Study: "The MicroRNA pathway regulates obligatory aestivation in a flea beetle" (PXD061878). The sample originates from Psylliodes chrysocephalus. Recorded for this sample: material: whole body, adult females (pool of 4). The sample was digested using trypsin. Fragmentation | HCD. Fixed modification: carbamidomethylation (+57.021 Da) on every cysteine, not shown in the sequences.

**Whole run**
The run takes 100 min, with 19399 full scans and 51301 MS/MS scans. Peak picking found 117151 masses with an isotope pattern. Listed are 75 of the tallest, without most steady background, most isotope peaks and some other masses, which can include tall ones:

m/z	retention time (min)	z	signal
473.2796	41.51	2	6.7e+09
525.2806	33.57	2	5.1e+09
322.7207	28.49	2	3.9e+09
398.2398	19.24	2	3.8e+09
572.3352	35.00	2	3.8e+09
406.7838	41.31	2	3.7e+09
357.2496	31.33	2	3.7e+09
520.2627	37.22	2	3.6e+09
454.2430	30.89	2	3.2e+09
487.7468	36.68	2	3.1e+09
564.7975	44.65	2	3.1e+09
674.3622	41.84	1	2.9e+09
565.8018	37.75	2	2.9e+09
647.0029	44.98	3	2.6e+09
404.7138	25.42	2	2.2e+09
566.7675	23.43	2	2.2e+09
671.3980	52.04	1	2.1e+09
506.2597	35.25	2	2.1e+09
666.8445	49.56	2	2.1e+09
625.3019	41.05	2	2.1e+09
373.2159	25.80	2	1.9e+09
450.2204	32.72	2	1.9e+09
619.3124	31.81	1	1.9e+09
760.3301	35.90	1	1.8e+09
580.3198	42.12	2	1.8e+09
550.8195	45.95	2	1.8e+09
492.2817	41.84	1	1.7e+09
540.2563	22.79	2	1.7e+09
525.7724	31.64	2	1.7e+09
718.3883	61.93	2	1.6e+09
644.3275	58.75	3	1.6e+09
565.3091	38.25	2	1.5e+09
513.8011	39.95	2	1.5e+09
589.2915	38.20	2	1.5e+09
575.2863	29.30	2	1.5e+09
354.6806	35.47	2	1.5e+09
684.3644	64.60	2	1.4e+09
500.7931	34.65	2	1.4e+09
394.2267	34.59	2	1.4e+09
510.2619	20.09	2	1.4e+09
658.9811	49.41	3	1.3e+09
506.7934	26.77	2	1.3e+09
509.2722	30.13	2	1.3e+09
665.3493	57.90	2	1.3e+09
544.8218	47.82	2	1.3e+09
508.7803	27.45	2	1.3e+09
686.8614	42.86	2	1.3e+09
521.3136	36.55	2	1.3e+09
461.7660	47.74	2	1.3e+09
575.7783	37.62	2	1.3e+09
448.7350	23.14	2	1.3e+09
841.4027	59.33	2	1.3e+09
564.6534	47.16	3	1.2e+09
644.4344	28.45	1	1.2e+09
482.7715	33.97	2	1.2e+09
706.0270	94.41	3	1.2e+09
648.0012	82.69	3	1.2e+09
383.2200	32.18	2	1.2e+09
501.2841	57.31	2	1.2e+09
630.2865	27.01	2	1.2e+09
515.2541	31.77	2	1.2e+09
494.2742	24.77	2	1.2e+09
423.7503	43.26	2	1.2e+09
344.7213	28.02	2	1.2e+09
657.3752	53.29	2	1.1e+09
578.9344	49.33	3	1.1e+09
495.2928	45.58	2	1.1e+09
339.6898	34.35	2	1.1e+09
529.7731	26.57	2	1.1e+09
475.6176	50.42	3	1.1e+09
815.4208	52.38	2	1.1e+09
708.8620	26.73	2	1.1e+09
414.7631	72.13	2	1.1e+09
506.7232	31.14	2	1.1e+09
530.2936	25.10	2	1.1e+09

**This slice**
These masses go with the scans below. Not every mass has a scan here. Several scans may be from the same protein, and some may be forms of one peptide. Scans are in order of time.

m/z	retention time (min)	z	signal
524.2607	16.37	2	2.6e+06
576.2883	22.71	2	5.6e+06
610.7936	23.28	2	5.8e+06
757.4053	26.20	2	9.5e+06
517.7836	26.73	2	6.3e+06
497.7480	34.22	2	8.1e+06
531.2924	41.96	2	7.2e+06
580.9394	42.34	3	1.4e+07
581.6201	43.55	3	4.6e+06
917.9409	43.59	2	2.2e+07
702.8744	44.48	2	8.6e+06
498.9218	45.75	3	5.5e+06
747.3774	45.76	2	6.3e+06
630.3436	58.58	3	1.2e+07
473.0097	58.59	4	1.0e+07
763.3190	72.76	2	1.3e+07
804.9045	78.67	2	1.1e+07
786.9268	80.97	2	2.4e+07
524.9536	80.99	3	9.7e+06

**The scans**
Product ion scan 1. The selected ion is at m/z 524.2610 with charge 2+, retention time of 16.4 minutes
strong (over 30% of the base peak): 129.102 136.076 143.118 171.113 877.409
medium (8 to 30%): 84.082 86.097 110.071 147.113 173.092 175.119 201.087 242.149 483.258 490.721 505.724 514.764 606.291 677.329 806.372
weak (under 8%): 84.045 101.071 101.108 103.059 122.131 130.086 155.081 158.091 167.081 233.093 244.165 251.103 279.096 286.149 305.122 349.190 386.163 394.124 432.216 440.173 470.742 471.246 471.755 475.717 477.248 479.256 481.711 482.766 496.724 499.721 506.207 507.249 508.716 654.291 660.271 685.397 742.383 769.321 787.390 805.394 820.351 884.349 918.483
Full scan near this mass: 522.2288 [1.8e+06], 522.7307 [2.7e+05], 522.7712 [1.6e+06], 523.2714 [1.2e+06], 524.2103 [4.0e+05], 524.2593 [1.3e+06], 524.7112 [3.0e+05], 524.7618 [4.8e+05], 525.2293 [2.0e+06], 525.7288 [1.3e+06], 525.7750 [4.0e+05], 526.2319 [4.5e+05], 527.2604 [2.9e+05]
Peptide: AVAEAEQMAK
Certainty: 99%
Protein: Band 7 domain-containing protein (PSYICH_LOCUS507, A0A9P0CGR8)
Interpreted peaks: {"147.11": "y1", "349.19": "y3", "477.25": "y4", "606.29": "y5", "677.33": "y6", "806.37": "y7", "877.41": "y8", "171.11": "b2", "242.15": "b3", "129.10": "y1-H2O", "130.09": "y1-NH3", "143.12": "a2", "173.09": "int. AE-CO", "201.09": "int. AE", "84.05": "imm E-H2O", "84.08": "imm K-NH3", "101.07": "imm Q", "101.11": "imm K"}

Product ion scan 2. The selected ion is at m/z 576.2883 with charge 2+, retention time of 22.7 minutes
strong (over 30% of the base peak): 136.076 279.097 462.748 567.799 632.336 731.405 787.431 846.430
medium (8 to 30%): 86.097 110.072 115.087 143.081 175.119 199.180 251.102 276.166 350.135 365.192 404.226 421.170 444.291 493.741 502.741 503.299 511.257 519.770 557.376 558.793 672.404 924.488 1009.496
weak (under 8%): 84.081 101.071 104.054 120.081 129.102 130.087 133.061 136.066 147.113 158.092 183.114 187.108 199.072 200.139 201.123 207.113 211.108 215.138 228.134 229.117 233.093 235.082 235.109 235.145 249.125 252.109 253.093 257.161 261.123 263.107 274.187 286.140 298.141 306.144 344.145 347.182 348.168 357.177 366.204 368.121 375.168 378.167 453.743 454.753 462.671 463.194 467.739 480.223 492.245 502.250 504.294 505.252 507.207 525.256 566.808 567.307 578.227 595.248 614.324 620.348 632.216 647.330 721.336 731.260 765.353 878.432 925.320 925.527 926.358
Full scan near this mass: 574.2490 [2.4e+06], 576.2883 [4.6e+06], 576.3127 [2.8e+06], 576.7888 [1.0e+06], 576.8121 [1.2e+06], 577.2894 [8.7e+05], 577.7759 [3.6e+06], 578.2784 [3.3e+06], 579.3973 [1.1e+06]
Peptide: AAYDVEVQTR
Certainty: 99%
Protein: Band 7 domain-containing protein (PSYICH_LOCUS507, A0A9P0CGR8)
Interpreted peaks: {"175.12": "y1", "276.17": "y2", "404.23": "y3", "503.30": "y4", "632.34": "y5", "731.41": "y6", "366.20": "y6(2+)", "846.43": "y7", "1009.50": "y8", "505.25": "y8(2+)", "143.08": "b2", "306.14": "b3", "421.17": "b4", "158.09": "y1-NH3", "614.32": "y5-H2O", "115.09": "a2", "201.12": "int. VE-CO", "207.11": "int. AY-CO", "211.11": "int. VE-H2O", "229.12": "int. VE", "235.11": "int. AY", "251.10": "int. YD-CO", "279.10": "int. YD", "344.15": "int. DVE", "350.14": "int. AYD", "357.18": "int. EVQ", "378.17": "int. YDV", "507.21": "int. YDVE", "101.07": "imm Q", "136.08": "imm Y"}
Likely co-fragmented peptide: LNHDDIGLVR, charge 2, m/z 576.31; its peaks: b2 228.13, y2 274.19, b3 365.19, y4 444.29, b4 480.22, y5 557.38, b5 595.25, y6 672.40, b7 765.35, y7 787.43, b8 878.43, y8 924.49

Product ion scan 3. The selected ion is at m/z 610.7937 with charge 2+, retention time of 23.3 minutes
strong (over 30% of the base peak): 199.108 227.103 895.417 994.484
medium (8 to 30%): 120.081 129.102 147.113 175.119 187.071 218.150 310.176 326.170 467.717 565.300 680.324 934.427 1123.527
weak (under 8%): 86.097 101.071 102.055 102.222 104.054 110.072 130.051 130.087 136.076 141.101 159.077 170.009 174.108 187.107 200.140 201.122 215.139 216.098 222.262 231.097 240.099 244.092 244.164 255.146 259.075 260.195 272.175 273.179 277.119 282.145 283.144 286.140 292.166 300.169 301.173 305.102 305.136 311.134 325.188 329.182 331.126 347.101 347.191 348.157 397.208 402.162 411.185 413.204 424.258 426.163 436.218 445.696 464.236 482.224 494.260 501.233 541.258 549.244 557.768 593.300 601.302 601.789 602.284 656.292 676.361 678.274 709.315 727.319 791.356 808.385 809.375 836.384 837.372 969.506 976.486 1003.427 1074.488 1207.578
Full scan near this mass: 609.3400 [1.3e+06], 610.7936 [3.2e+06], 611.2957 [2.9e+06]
Peptide: PEVSQDAFEAK
Certainty: 99%
Protein: Cytosolic purine 5'-nucleotidase (PSYICH_LOCUS2257, A0A9P0CLU3)
Interpreted peaks: {"147.11": "y1", "218.15": "y2", "347.19": "y3", "494.26": "y4", "565.30": "y5", "680.32": "y6", "808.39": "y7", "895.42": "y8", "994.48": "y9", "1123.53": "y10", "227.10": "b2", "326.17": "b3", "413.20": "b4", "541.26": "b5", "656.29": "b6", "727.32": "b7", "1003.43": "b9", "129.10": "y1-H2O", "130.09": "y1-NH3", "200.14": "y2-H2O", "201.12": "y2-NH3", "329.18": "y3-H2O", "791.36": "y7-NH3", "976.49": "y9-H2O", "709.32": "b7-H2O", "199.11": "a2", "601.79": "precursor-H2O(2+)", "602.28": "precursor-NH3(2+)", "159.08": "int. DA-CO", "187.07": "int. DA", "187.11": "int. VS", "216.10": "int. SQ", "244.09": "int. QD", "277.12": "int. FE", "331.13": "int. SQD", "348.16": "int. AFE", "402.16": "int. SQDA", "101.07": "imm Q", "102.06": "imm E", "120.08": "imm F"}

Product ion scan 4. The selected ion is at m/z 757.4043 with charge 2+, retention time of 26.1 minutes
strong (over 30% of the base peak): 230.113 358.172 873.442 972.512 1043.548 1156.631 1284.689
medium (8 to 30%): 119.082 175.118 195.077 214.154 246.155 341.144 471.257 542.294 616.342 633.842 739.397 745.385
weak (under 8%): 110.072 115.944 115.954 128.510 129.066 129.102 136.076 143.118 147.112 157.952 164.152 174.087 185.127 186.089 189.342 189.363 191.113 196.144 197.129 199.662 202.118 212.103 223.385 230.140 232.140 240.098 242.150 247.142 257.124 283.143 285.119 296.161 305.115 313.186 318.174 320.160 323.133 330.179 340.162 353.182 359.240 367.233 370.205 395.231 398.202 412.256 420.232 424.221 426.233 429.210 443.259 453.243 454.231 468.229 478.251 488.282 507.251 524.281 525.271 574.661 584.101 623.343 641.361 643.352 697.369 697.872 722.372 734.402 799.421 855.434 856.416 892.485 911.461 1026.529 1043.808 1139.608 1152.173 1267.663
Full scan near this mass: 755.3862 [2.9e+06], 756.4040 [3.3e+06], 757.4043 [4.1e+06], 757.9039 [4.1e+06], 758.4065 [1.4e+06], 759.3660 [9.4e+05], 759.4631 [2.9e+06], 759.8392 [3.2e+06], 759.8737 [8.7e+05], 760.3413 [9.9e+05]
Peptide: TQQIAVQEQEIAR
Certainty: 99%
Protein: Band 7 domain-containing protein (PSYICH_LOCUS507, A0A9P0CGR8)
Interpreted peaks: {"175.12": "y1", "246.16": "y2", "359.24": "y3", "488.28": "y4", "616.34": "y5", "745.39": "y6", "873.44": "y7", "972.51": "y8", "1043.55": "y9", "1156.63": "y10", "1284.69": "y11", "230.11": "b2", "358.17": "b3", "471.26": "b4", "542.29": "b5", "641.36": "b6", "1026.53": "b9", "855.43": "y7-H2O", "856.42": "y7-NH3", "1139.61": "y10-NH3", "1267.66": "y11-NH3", "633.84": "y11-H2O(2+)", "697.87": "y12-H2O(2+)", "212.10": "b2-H2O", "340.16": "b3-H2O", "341.14": "b3-NH3", "453.24": "b4-H2O", "454.23": "b4-NH3", "524.28": "b5-H2O", "525.27": "b5-NH3", "202.12": "a2", "330.18": "a3", "443.26": "a4", "185.13": "int. IA", "214.15": "int. QI-CO", "242.15": "int. QI", "257.12": "int. QQ", "313.19": "int. QIA", "412.26": "int. QIAV"}

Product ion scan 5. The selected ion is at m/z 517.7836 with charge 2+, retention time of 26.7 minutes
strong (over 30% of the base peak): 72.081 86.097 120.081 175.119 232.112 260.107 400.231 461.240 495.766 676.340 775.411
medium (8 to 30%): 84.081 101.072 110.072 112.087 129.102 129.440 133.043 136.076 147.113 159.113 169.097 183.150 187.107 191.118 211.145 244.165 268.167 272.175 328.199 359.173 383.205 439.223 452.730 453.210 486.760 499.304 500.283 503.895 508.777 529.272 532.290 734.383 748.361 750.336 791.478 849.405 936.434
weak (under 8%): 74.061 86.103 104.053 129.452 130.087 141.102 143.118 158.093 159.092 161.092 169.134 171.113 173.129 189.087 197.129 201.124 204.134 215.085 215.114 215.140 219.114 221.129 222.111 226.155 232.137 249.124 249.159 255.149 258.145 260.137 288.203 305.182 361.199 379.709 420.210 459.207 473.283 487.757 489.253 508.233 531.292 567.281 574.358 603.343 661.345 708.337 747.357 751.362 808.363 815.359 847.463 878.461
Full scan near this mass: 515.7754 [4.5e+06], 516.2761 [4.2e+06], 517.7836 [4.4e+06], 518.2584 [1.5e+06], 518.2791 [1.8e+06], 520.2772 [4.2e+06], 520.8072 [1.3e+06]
Peptide: RTSSLDSIR
Certainty: 20%
Runners-up: TSRSKSGSPK (prob. 10%)
More than one sequence is compatible with the scan.
Protein: C2H2-type domain-containing protein (PSYICH_LOCUS11655, A0A9P0D482), if the peptide is right
Interpreted peaks, assuming the first: {"175.12": "y1", "288.20": "y2", "603.34": "y5", "878.46": "y8", "747.36": "b7", "158.09": "y1-NH3", "508.78": "precursor-H2O(2+)", "74.06": "imm T", "86.10": "imm L/I", "112.09": "imm R-NH3"}

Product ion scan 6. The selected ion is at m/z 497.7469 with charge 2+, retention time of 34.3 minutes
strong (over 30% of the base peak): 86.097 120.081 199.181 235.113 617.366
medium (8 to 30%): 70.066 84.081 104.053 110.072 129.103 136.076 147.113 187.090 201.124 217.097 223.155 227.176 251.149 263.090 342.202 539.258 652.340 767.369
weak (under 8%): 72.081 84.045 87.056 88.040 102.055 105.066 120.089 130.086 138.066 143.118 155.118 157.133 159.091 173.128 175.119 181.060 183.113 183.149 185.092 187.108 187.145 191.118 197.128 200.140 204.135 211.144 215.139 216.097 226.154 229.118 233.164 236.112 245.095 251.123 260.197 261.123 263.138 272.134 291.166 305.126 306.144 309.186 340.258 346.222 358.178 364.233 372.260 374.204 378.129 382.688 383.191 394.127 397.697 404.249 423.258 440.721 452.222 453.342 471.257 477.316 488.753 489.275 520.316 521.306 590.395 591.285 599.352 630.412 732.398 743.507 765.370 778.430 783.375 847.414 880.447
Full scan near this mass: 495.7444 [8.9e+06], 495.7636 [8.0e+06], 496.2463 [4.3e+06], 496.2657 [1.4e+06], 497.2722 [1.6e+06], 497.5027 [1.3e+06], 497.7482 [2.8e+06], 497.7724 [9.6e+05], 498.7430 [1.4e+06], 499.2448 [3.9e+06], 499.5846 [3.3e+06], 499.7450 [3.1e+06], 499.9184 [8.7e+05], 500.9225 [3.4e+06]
Peptide: FDDPPYLK
Certainty: 99%
Protein: Cytosolic purine 5'-nucleotidase (PSYICH_LOCUS2257, A0A9P0CLU3)
Interpreted peaks: {"147.11": "y1", "260.20": "y2", "423.26": "y3", "520.32": "y4", "617.37": "y5", "309.19": "y5(2+)", "732.40": "y6", "847.41": "y7", "378.13": "b3", "129.10": "y1-H2O", "130.09": "y1-NH3", "245.10": "b2-H2O", "261.12": "int. PY", "358.18": "int. PPY", "471.26": "int. PPYL", "70.07": "imm P", "84.08": "imm K-NH3", "86.10": "imm L/I", "88.04": "imm D", "120.08": "imm F", "136.08": "imm Y"}

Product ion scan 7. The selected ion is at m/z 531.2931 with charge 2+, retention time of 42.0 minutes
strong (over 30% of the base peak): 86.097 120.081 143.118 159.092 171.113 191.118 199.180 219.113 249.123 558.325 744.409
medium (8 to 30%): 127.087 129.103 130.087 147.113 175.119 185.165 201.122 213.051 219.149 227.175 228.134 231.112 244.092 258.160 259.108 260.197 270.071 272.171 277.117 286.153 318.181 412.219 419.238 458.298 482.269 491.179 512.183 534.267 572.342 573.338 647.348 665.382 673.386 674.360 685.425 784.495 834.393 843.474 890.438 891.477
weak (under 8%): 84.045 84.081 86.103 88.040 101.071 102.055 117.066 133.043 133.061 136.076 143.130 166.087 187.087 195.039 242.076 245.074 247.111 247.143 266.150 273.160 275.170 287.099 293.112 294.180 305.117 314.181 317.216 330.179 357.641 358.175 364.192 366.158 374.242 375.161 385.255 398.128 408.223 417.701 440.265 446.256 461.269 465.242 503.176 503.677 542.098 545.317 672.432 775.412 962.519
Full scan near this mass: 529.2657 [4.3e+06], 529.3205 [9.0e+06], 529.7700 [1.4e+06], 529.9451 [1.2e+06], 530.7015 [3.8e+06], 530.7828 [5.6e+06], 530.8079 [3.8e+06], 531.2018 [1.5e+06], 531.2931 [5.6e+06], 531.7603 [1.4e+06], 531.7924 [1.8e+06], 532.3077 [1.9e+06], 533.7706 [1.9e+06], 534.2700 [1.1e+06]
Peptide: AFVWPSVQK
Certainty: 99%
Protein: Band 7 domain-containing protein (PSYICH_LOCUS507, A0A9P0CGR8)
Interpreted peaks: {"147.11": "y1", "275.17": "y2", "374.24": "y3", "461.27": "y4", "558.33": "y5", "744.41": "y6", "843.47": "y7", "219.11": "b2", "318.18": "b3", "129.10": "y1-H2O", "130.09": "y1-NH3", "364.19": "y6-NH3(2+)", "191.12": "a2", "412.22": "int. PSVQ", "84.05": "imm Q-NH3", "84.08": "imm K-NH3", "101.07": "imm Q", "120.08": "imm F", "159.09": "imm W"}
Likely co-fragmented peptide: EFVINPTIK, charge 2, m/z 530.80; its peaks: y2 260.20, b2 277.12, y4 458.30, y5 572.34, y6 685.43, y7 784.50

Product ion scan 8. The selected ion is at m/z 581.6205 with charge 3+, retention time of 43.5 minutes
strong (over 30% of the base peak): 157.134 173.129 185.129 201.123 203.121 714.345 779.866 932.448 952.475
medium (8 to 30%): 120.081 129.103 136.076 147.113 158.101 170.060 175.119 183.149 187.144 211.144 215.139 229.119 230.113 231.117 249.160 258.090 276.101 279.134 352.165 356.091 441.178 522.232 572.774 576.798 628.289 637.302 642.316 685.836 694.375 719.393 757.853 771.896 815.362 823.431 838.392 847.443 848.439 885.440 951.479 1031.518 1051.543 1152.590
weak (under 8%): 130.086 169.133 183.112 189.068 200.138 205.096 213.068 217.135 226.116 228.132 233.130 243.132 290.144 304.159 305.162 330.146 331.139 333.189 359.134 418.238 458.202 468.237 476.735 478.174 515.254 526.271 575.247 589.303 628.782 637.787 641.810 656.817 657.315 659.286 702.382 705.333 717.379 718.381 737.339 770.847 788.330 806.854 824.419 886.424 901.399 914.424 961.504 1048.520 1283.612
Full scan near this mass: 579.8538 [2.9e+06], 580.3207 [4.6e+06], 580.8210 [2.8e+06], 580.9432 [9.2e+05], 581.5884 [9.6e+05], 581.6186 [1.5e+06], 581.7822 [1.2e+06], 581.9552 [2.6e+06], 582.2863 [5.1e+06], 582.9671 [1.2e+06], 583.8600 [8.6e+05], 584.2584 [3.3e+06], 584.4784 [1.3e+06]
Peptide: AIMGSMTVEEIYKDR
Certainty: 99%
Protein: Band 7 domain-containing protein (PSYICH_LOCUS507, A0A9P0CGR8)
Interpreted peaks: {"175.12": "y1", "290.14": "y2", "418.24": "y3", "823.43": "y6", "952.48": "y7", "476.74": "y7(2+)", "1051.54": "y8", "526.27": "y8(2+)", "1152.59": "y9", "576.80": "y9(2+)", "1283.61": "y10", "642.32": "y10(2+)", "685.84": "y11(2+)", "714.35": "y12(2+)", "779.87": "y13(2+)", "185.13": "b2", "705.33": "y12-H2O(2+)", "157.13": "a2", "258.09": "int. MGS-H2O", "276.10": "int. MGS", "136.08": "imm Y"}

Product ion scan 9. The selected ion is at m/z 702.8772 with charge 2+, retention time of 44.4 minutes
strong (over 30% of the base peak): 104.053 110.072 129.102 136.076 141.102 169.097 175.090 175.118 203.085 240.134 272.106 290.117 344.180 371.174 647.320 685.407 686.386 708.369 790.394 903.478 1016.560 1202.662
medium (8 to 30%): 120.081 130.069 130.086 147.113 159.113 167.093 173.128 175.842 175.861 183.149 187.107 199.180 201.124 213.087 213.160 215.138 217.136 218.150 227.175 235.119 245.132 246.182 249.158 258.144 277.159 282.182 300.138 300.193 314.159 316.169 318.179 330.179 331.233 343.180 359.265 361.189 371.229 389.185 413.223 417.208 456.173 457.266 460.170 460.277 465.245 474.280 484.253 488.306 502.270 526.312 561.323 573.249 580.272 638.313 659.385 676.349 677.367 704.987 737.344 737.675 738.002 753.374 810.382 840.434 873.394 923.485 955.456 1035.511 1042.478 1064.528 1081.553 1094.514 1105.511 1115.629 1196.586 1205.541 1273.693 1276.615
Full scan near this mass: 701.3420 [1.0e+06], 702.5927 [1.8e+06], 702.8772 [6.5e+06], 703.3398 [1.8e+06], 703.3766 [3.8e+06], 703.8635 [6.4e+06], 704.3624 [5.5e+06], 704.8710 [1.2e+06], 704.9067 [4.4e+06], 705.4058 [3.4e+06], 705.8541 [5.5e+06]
Peptide: MASVLLNDTEIAK
Certainty: 99%
Protein: Band 7 domain-containing protein (PSYICH_LOCUS507, A0A9P0CGR8)
Interpreted peaks: {"147.11": "y1", "218.15": "y2", "331.23": "y3", "460.28": "y4", "561.32": "y5", "676.35": "y6", "790.39": "y7", "903.48": "y8", "1016.56": "y9", "1115.63": "y10", "1202.66": "y11", "1273.69": "y12", "203.09": "b2", "290.12": "b3", "389.19": "b4", "502.27": "b5", "129.10": "y1-H2O", "130.09": "y1-NH3", "201.12": "y2-NH3", "272.11": "b3-H2O", "371.17": "b4-H2O", "175.09": "a2", "361.19": "a4", "240.13": "int. ASV-H2O", "258.14": "int. ASV", "282.18": "int. SVL-H2O", "300.19": "int. SVL", "344.18": "int. TEI", "371.23": "int. ASVL", "460.17": "int. NDTE", "104.05": "imm M"}
Likely co-fragmented peptide: LPDGTGLTETFGAK, charge 2, m/z 703.86; its peaks: y7 753.37, y9 923.49, y11 1081.55, y12 1196.59

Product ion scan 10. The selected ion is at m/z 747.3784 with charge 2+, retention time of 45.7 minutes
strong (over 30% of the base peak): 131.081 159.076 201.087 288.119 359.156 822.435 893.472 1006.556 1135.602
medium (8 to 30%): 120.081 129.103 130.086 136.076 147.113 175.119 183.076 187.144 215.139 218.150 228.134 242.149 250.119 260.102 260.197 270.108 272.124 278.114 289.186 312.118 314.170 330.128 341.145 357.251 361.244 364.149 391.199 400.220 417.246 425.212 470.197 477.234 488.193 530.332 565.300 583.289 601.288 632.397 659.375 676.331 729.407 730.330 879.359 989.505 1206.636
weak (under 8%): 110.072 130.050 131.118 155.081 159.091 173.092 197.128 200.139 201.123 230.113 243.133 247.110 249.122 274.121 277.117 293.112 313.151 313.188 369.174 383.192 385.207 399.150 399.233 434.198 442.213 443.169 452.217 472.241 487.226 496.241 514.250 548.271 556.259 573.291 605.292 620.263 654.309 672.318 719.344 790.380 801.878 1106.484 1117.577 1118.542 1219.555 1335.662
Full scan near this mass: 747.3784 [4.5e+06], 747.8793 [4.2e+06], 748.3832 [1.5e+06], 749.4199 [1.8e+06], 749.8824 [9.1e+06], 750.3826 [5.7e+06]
Peptide: SAEAELAYELQAAK
Certainty: 99%
Protein: Band 7 domain-containing protein (PSYICH_LOCUS507, A0A9P0CGR8)
Interpreted peaks: {"147.11": "y1", "218.15": "y2", "289.19": "y3", "417.25": "y4", "530.33": "y5", "659.38": "y6", "822.44": "y7", "893.47": "y8", "1006.56": "y9", "1135.60": "y10", "1206.64": "y11", "159.08": "b2", "288.12": "b3", "359.16": "b4", "601.29": "b6", "672.32": "b7", "129.10": "y1-H2O", "130.09": "y1-NH3", "200.14": "y2-H2O", "201.12": "y2-NH3", "399.23": "y4-H2O", "400.22": "y4-NH3", "270.11": "b3-H2O", "341.15": "b4-H2O", "654.31": "b7-H2O", "131.08": "a2", "573.29": "a6", "173.09": "int. AE-CO", "183.08": "int. AE-H2O", "201.09": "int. AE", "215.14": "int. EL-CO", "242.15": "int. LQ", "243.13": "int. EL", "272.12": "int. AEA", "293.11": "int. YE", "312.12": "int. EAE-H2O", "313.19": "int. LQA", "314.17": "int. AEL", "330.13": "int. EAE", "364.15": "int. AYE", "385.21": "int. AELA", "477.23": "int. ELAY", "136.08": "imm Y"}

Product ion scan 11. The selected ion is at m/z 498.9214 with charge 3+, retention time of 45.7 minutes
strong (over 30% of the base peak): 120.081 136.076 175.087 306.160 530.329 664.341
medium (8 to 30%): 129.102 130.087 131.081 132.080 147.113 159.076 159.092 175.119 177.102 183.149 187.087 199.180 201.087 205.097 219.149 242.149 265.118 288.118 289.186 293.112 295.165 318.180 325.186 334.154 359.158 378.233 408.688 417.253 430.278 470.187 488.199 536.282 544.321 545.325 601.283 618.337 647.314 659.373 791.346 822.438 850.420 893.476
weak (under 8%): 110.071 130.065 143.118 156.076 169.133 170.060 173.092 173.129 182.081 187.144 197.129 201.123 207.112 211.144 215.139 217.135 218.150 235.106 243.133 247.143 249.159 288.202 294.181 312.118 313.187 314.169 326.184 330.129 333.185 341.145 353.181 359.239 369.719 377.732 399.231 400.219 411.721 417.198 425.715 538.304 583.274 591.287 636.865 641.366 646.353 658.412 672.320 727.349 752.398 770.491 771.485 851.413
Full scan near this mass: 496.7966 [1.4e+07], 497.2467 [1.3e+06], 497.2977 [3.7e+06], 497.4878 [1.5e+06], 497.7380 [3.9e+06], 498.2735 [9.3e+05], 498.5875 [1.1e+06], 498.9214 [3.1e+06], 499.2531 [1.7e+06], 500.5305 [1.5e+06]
Peptide: SAEAELAYELQAAK picked at isotope +1
Certainty: 99%
Protein: Band 7 domain-containing protein (PSYICH_LOCUS507, A0A9P0CGR8)
Interpreted peaks: {"147.11": "y1", "218.15": "y2", "289.19": "y3", "530.33": "y5", "659.37": "y6", "822.44": "y7", "411.72": "y7(2+)", "893.48": "y8", "159.08": "b2", "288.12": "b3", "359.16": "b4", "488.20": "b5", "601.28": "b6", "672.32": "b7", "129.10": "y1-H2O", "130.09": "y1-NH3", "201.12": "y2-NH3", "400.22": "y4-NH3", "641.37": "y6-H2O", "341.15": "b4-H2O", "470.19": "b5-H2O", "583.27": "b6-H2O", "131.08": "a2", "312.12": "int. EAE-H2O", "313.19": "int. LQA", "314.17": "int. AEL", "330.13": "int. EAE", "136.08": "imm Y"}

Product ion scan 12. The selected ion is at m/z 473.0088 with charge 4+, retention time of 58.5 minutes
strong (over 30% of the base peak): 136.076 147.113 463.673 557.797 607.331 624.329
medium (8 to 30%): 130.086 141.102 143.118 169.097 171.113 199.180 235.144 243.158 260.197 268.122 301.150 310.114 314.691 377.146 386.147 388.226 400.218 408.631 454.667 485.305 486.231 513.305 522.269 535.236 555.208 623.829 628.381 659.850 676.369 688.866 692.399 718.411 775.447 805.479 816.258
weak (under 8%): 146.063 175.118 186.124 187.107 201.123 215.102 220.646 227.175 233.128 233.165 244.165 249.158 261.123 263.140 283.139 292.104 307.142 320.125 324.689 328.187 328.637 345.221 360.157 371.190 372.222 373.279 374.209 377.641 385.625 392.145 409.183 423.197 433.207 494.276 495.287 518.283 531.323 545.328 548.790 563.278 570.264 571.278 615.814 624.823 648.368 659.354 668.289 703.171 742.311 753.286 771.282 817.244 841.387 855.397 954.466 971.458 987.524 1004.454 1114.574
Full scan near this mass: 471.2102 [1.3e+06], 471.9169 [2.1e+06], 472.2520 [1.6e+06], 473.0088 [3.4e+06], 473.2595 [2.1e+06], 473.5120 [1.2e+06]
Peptide: GKDVLYVGDHIFGDILK
Certainty: 99%
Protein: Cytosolic purine 5'-nucleotidase (PSYICH_LOCUS2257, A0A9P0CLU3)
Interpreted peaks: {"147.11": "y1", "260.20": "y2", "373.28": "y3", "545.33": "y5", "692.40": "y6", "805.48": "y7", "1114.57": "y10", "557.80": "y10(2+)", "607.33": "y11(2+)", "688.87": "y12(2+)", "186.12": "b2", "301.15": "b3", "400.22": "b4", "513.31": "b5", "676.37": "b6", "775.45": "b7", "388.23": "b7(2+)", "130.09": "y1-NH3", "548.79": "y10-H2O(2+)", "169.10": "b2-NH3", "283.14": "b3-H2O", "495.29": "b5-H2O", "372.22": "a4", "485.31": "a5", "648.37": "a6", "310.11": "int. GDH", "320.13": "int. FGD", "328.19": "int. DVL", "409.18": "int. VGDH", "423.20": "int. GDHI", "433.21": "int. IFGD", "136.08": "imm Y"}

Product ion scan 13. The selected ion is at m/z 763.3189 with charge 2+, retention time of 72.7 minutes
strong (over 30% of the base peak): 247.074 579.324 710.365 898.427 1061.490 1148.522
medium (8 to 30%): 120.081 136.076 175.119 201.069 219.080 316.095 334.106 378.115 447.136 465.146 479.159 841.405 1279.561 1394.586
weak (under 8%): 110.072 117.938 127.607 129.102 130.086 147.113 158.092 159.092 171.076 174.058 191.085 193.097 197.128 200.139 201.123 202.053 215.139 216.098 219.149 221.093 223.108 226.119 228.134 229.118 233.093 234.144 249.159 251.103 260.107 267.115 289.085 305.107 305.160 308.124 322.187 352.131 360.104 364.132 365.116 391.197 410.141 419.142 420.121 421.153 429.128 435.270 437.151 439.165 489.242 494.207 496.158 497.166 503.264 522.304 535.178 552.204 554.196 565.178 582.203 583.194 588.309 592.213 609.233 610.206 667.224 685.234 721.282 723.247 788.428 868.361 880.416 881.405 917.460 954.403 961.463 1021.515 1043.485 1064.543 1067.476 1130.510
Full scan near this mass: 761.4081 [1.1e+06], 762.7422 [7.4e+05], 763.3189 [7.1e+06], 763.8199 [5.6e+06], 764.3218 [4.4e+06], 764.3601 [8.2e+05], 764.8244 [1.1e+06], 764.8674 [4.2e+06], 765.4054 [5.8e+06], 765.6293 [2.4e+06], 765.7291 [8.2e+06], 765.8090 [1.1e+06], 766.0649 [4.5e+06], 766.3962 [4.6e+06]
Peptide: MDMSYGMMGSLFR
Certainty: 99%
Protein: Cytosolic purine 5'-nucleotidase (PSYICH_LOCUS2257, A0A9P0CLU3)
Interpreted peaks: {"175.12": "y1", "322.19": "y2", "435.27": "y3", "522.30": "y4", "579.32": "y5", "710.37": "y6", "841.41": "y7", "898.43": "y8", "1061.49": "y9", "1148.52": "y10", "1279.56": "y11", "1394.59": "y12", "247.07": "b2", "378.12": "b3", "465.15": "b4", "685.23": "b6", "158.09": "y1-NH3", "305.16": "y2-NH3", "880.42": "y8-H2O", "881.41": "y8-NH3", "1043.49": "y9-H2O", "1130.51": "y10-H2O", "360.10": "b3-H2O", "447.14": "b4-H2O", "667.22": "b6-H2O", "219.08": "a2", "437.15": "a4", "193.10": "int. YG-CO", "201.12": "int. SL", "221.09": "int. YG", "223.11": "int. SY-CO", "233.09": "int. SY-H2O", "251.10": "int. SY", "308.12": "int. SYG", "316.10": "int. DMS-H2O", "334.11": "int. DMS", "352.13": "int. YGM", "439.17": "int. MSYG", "497.17": "int. DMSY", "120.08": "imm F", "136.08": "imm Y"}

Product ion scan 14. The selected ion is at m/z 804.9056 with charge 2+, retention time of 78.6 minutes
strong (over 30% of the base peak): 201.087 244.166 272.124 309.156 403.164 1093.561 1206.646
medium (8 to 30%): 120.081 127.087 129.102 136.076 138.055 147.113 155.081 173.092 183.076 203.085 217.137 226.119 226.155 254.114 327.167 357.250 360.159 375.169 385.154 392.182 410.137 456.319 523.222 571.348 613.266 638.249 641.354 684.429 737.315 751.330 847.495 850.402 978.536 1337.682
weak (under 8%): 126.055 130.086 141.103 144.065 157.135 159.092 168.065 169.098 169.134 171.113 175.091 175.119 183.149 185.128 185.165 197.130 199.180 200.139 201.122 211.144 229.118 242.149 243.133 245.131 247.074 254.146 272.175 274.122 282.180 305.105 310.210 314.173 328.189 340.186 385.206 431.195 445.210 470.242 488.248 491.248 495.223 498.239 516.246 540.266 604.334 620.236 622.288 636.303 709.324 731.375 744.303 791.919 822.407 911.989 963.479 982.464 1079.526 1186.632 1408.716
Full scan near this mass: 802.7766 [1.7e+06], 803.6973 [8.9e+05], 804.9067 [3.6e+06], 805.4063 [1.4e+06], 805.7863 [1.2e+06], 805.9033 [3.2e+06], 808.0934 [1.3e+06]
Peptide: EAAMIDMYLDVLPK
Certainty: 99%
Protein: Band 7 domain-containing protein (PSYICH_LOCUS507, A0A9P0CGR8)
Interpreted peaks: {"147.11": "y1", "244.17": "y2", "357.25": "y3", "456.32": "y4", "571.35": "y5", "684.43": "y6", "847.50": "y7", "978.54": "y8", "1093.56": "y9", "1206.65": "y10", "1337.68": "y11", "1408.72": "y12", "201.09": "b2", "272.12": "b3", "403.16": "b4", "516.25": "b5", "129.10": "y1-H2O", "130.09": "y1-NH3", "226.16": "y2-H2O", "731.38": "y13-H2O(2+)", "183.08": "b2-H2O", "254.11": "b3-H2O", "385.15": "b4-H2O", "498.24": "b5-H2O", "613.27": "b6-H2O", "744.30": "b7-H2O", "173.09": "a2", "375.17": "a4", "175.09": "int. AM-CO", "183.15": "int. LP-CO", "201.12": "int. ID-CO", "203.09": "int. AM", "211.14": "int. LP", "217.14": "int. MI-CO", "229.12": "int. ID", "245.13": "int. MI", "247.07": "int. DM", "274.12": "int. AAM", "310.21": "int. VLP", "328.19": "int. LDV", "360.16": "int. MID", "392.18": "int. YLD", "410.14": "int. DMY", "431.20": "int. AMID", "491.25": "int. YLDV", "523.22": "int. IDMY", "136.08": "imm Y"}

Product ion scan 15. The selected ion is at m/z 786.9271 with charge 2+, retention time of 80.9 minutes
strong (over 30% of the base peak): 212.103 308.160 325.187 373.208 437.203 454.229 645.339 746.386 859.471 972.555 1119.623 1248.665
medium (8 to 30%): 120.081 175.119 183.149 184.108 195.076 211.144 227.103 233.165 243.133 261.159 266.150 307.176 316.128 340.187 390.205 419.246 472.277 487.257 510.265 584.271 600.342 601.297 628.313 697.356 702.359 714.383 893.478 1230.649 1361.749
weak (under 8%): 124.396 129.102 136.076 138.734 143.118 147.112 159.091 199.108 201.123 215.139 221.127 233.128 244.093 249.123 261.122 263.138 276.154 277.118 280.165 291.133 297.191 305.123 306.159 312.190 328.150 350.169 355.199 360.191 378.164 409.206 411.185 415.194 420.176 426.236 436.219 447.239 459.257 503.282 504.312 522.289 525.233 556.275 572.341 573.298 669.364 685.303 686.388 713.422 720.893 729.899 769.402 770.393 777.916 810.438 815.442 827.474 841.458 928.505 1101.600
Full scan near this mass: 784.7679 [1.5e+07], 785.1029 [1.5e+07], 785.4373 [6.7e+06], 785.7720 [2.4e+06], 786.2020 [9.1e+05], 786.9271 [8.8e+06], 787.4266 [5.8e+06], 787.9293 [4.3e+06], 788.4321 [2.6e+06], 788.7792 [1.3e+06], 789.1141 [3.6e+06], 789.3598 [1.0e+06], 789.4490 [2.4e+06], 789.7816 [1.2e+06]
Peptide: NPLEFLLTPEIMR
Certainty: 99%
Protein: Cytosolic purine 5'-nucleotidase (PSYICH_LOCUS2257, A0A9P0CLU3)
Interpreted peaks: {"175.12": "y1", "306.16": "y2", "419.25": "y3", "645.34": "y5", "746.39": "y6", "859.47": "y7", "972.56": "y8", "1119.62": "y9", "1248.67": "y10", "1361.75": "y11", "729.90": "y12(2+)", "212.10": "b2", "325.19": "b3", "454.23": "b4", "601.30": "b5", "714.38": "b6", "827.47": "b7", "928.51": "b8", "628.31": "y5-NH3", "841.46": "y7-H2O", "1230.65": "y10-H2O", "720.89": "y12-H2O(2+)", "195.08": "b2-NH3", "307.18": "b3-H2O", "308.16": "b3-NH3", "436.22": "b4-H2O", "437.20": "b4-NH3", "584.27": "b5-NH3", "697.36": "b6-NH3", "810.44": "b7-NH3", "184.11": "a2", "297.19": "a3", "426.24": "a4", "686.39": "a6", "777.92": "precursor-H2O(2+)", "183.15": "int. PL-CO", "199.11": "int. TP", "211.14": "int. PL", "215.14": "int. LT", "227.10": "int. PE", "233.17": "int. FL-CO", "243.13": "int. LE", "249.12": "int. EF-CO", "261.16": "int. FL", "277.12": "int. EF", "312.19": "int. LTP", "328.15": "int. TPE", "340.19": "int. PLE", "390.21": "int. LEF", "487.26": "int. PLEF", "600.34": "int. PLEFL", "713.42": "int. PLEFLL", "120.08": "imm F"}

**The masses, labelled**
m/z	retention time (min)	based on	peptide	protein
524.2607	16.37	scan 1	AVAEAEQMAK	Band 7 domain-containing protein (A0A9P0CGR8)
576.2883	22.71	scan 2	AAYDVEVQTR	Band 7 domain-containing protein (A0A9P0CGR8)
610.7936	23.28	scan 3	PEVSQDAFEAK	Cytosolic purine 5'-nucleotidase (A0A9P0CLU3)
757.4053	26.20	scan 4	TQQIAVQEQEIAR	Band 7 domain-containing protein (A0A9P0CGR8)
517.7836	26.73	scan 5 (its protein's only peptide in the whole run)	RTSSLDSIR (only a guess)	C2H2-type domain-containing protein (A0A9P0D482), if the peptide is right (rests on one peptide)
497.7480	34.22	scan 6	FDDPPYLK	Cytosolic purine 5'-nucleotidase (A0A9P0CLU3)
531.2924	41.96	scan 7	AFVWPSVQK	Band 7 domain-containing protein (A0A9P0CGR8)
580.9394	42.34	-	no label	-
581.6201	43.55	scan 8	AIMGSMTVEEIYKDR	Band 7 domain-containing protein (A0A9P0CGR8)
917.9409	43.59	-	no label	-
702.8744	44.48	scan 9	MASVLLNDTEIAK	Band 7 domain-containing protein (A0A9P0CGR8)
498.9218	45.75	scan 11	SAEAELAYELQAAK picked at isotope +1	Band 7 domain-containing protein (A0A9P0CGR8)
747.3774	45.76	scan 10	SAEAELAYELQAAK	Band 7 domain-containing protein (A0A9P0CGR8)
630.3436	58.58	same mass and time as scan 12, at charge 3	GKDVLYVGDHIFGDILK	Cytosolic purine 5'-nucleotidase (A0A9P0CLU3)
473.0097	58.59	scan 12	GKDVLYVGDHIFGDILK	Cytosolic purine 5'-nucleotidase (A0A9P0CLU3)
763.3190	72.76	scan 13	MDMSYGMMGSLFR	Cytosolic purine 5'-nucleotidase (A0A9P0CLU3)
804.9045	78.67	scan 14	EAAMIDMYLDVLPK	Band 7 domain-containing protein (A0A9P0CGR8)
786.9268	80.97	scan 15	NPLEFLLTPEIMR	Cytosolic purine 5'-nucleotidase (A0A9P0CLU3)
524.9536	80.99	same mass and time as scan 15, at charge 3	NPLEFLLTPEIMR	Cytosolic purine 5'-nucleotidase (A0A9P0CLU3)

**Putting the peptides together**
- Scans 1, 2, 4, 7, 8, 9, 10, 11 and 14: 8 peptides of Band 7 domain-containing protein (PSYICH_LOCUS507, A0A9P0CGR8). These scans cover residues 32-40, 113-127, 202-214, 224-247, 265-277, 334-343 and 353-366 of its 426 residues.
- Scans 3, 6, 12, 13 and 15: 5 peptides of Cytosolic purine 5'-nucleotidase (PSYICH_LOCUS2257, A0A9P0CLU3). These scans cover residues 2-25, 56-63, 381-397 and 468-480 of its 618 residues.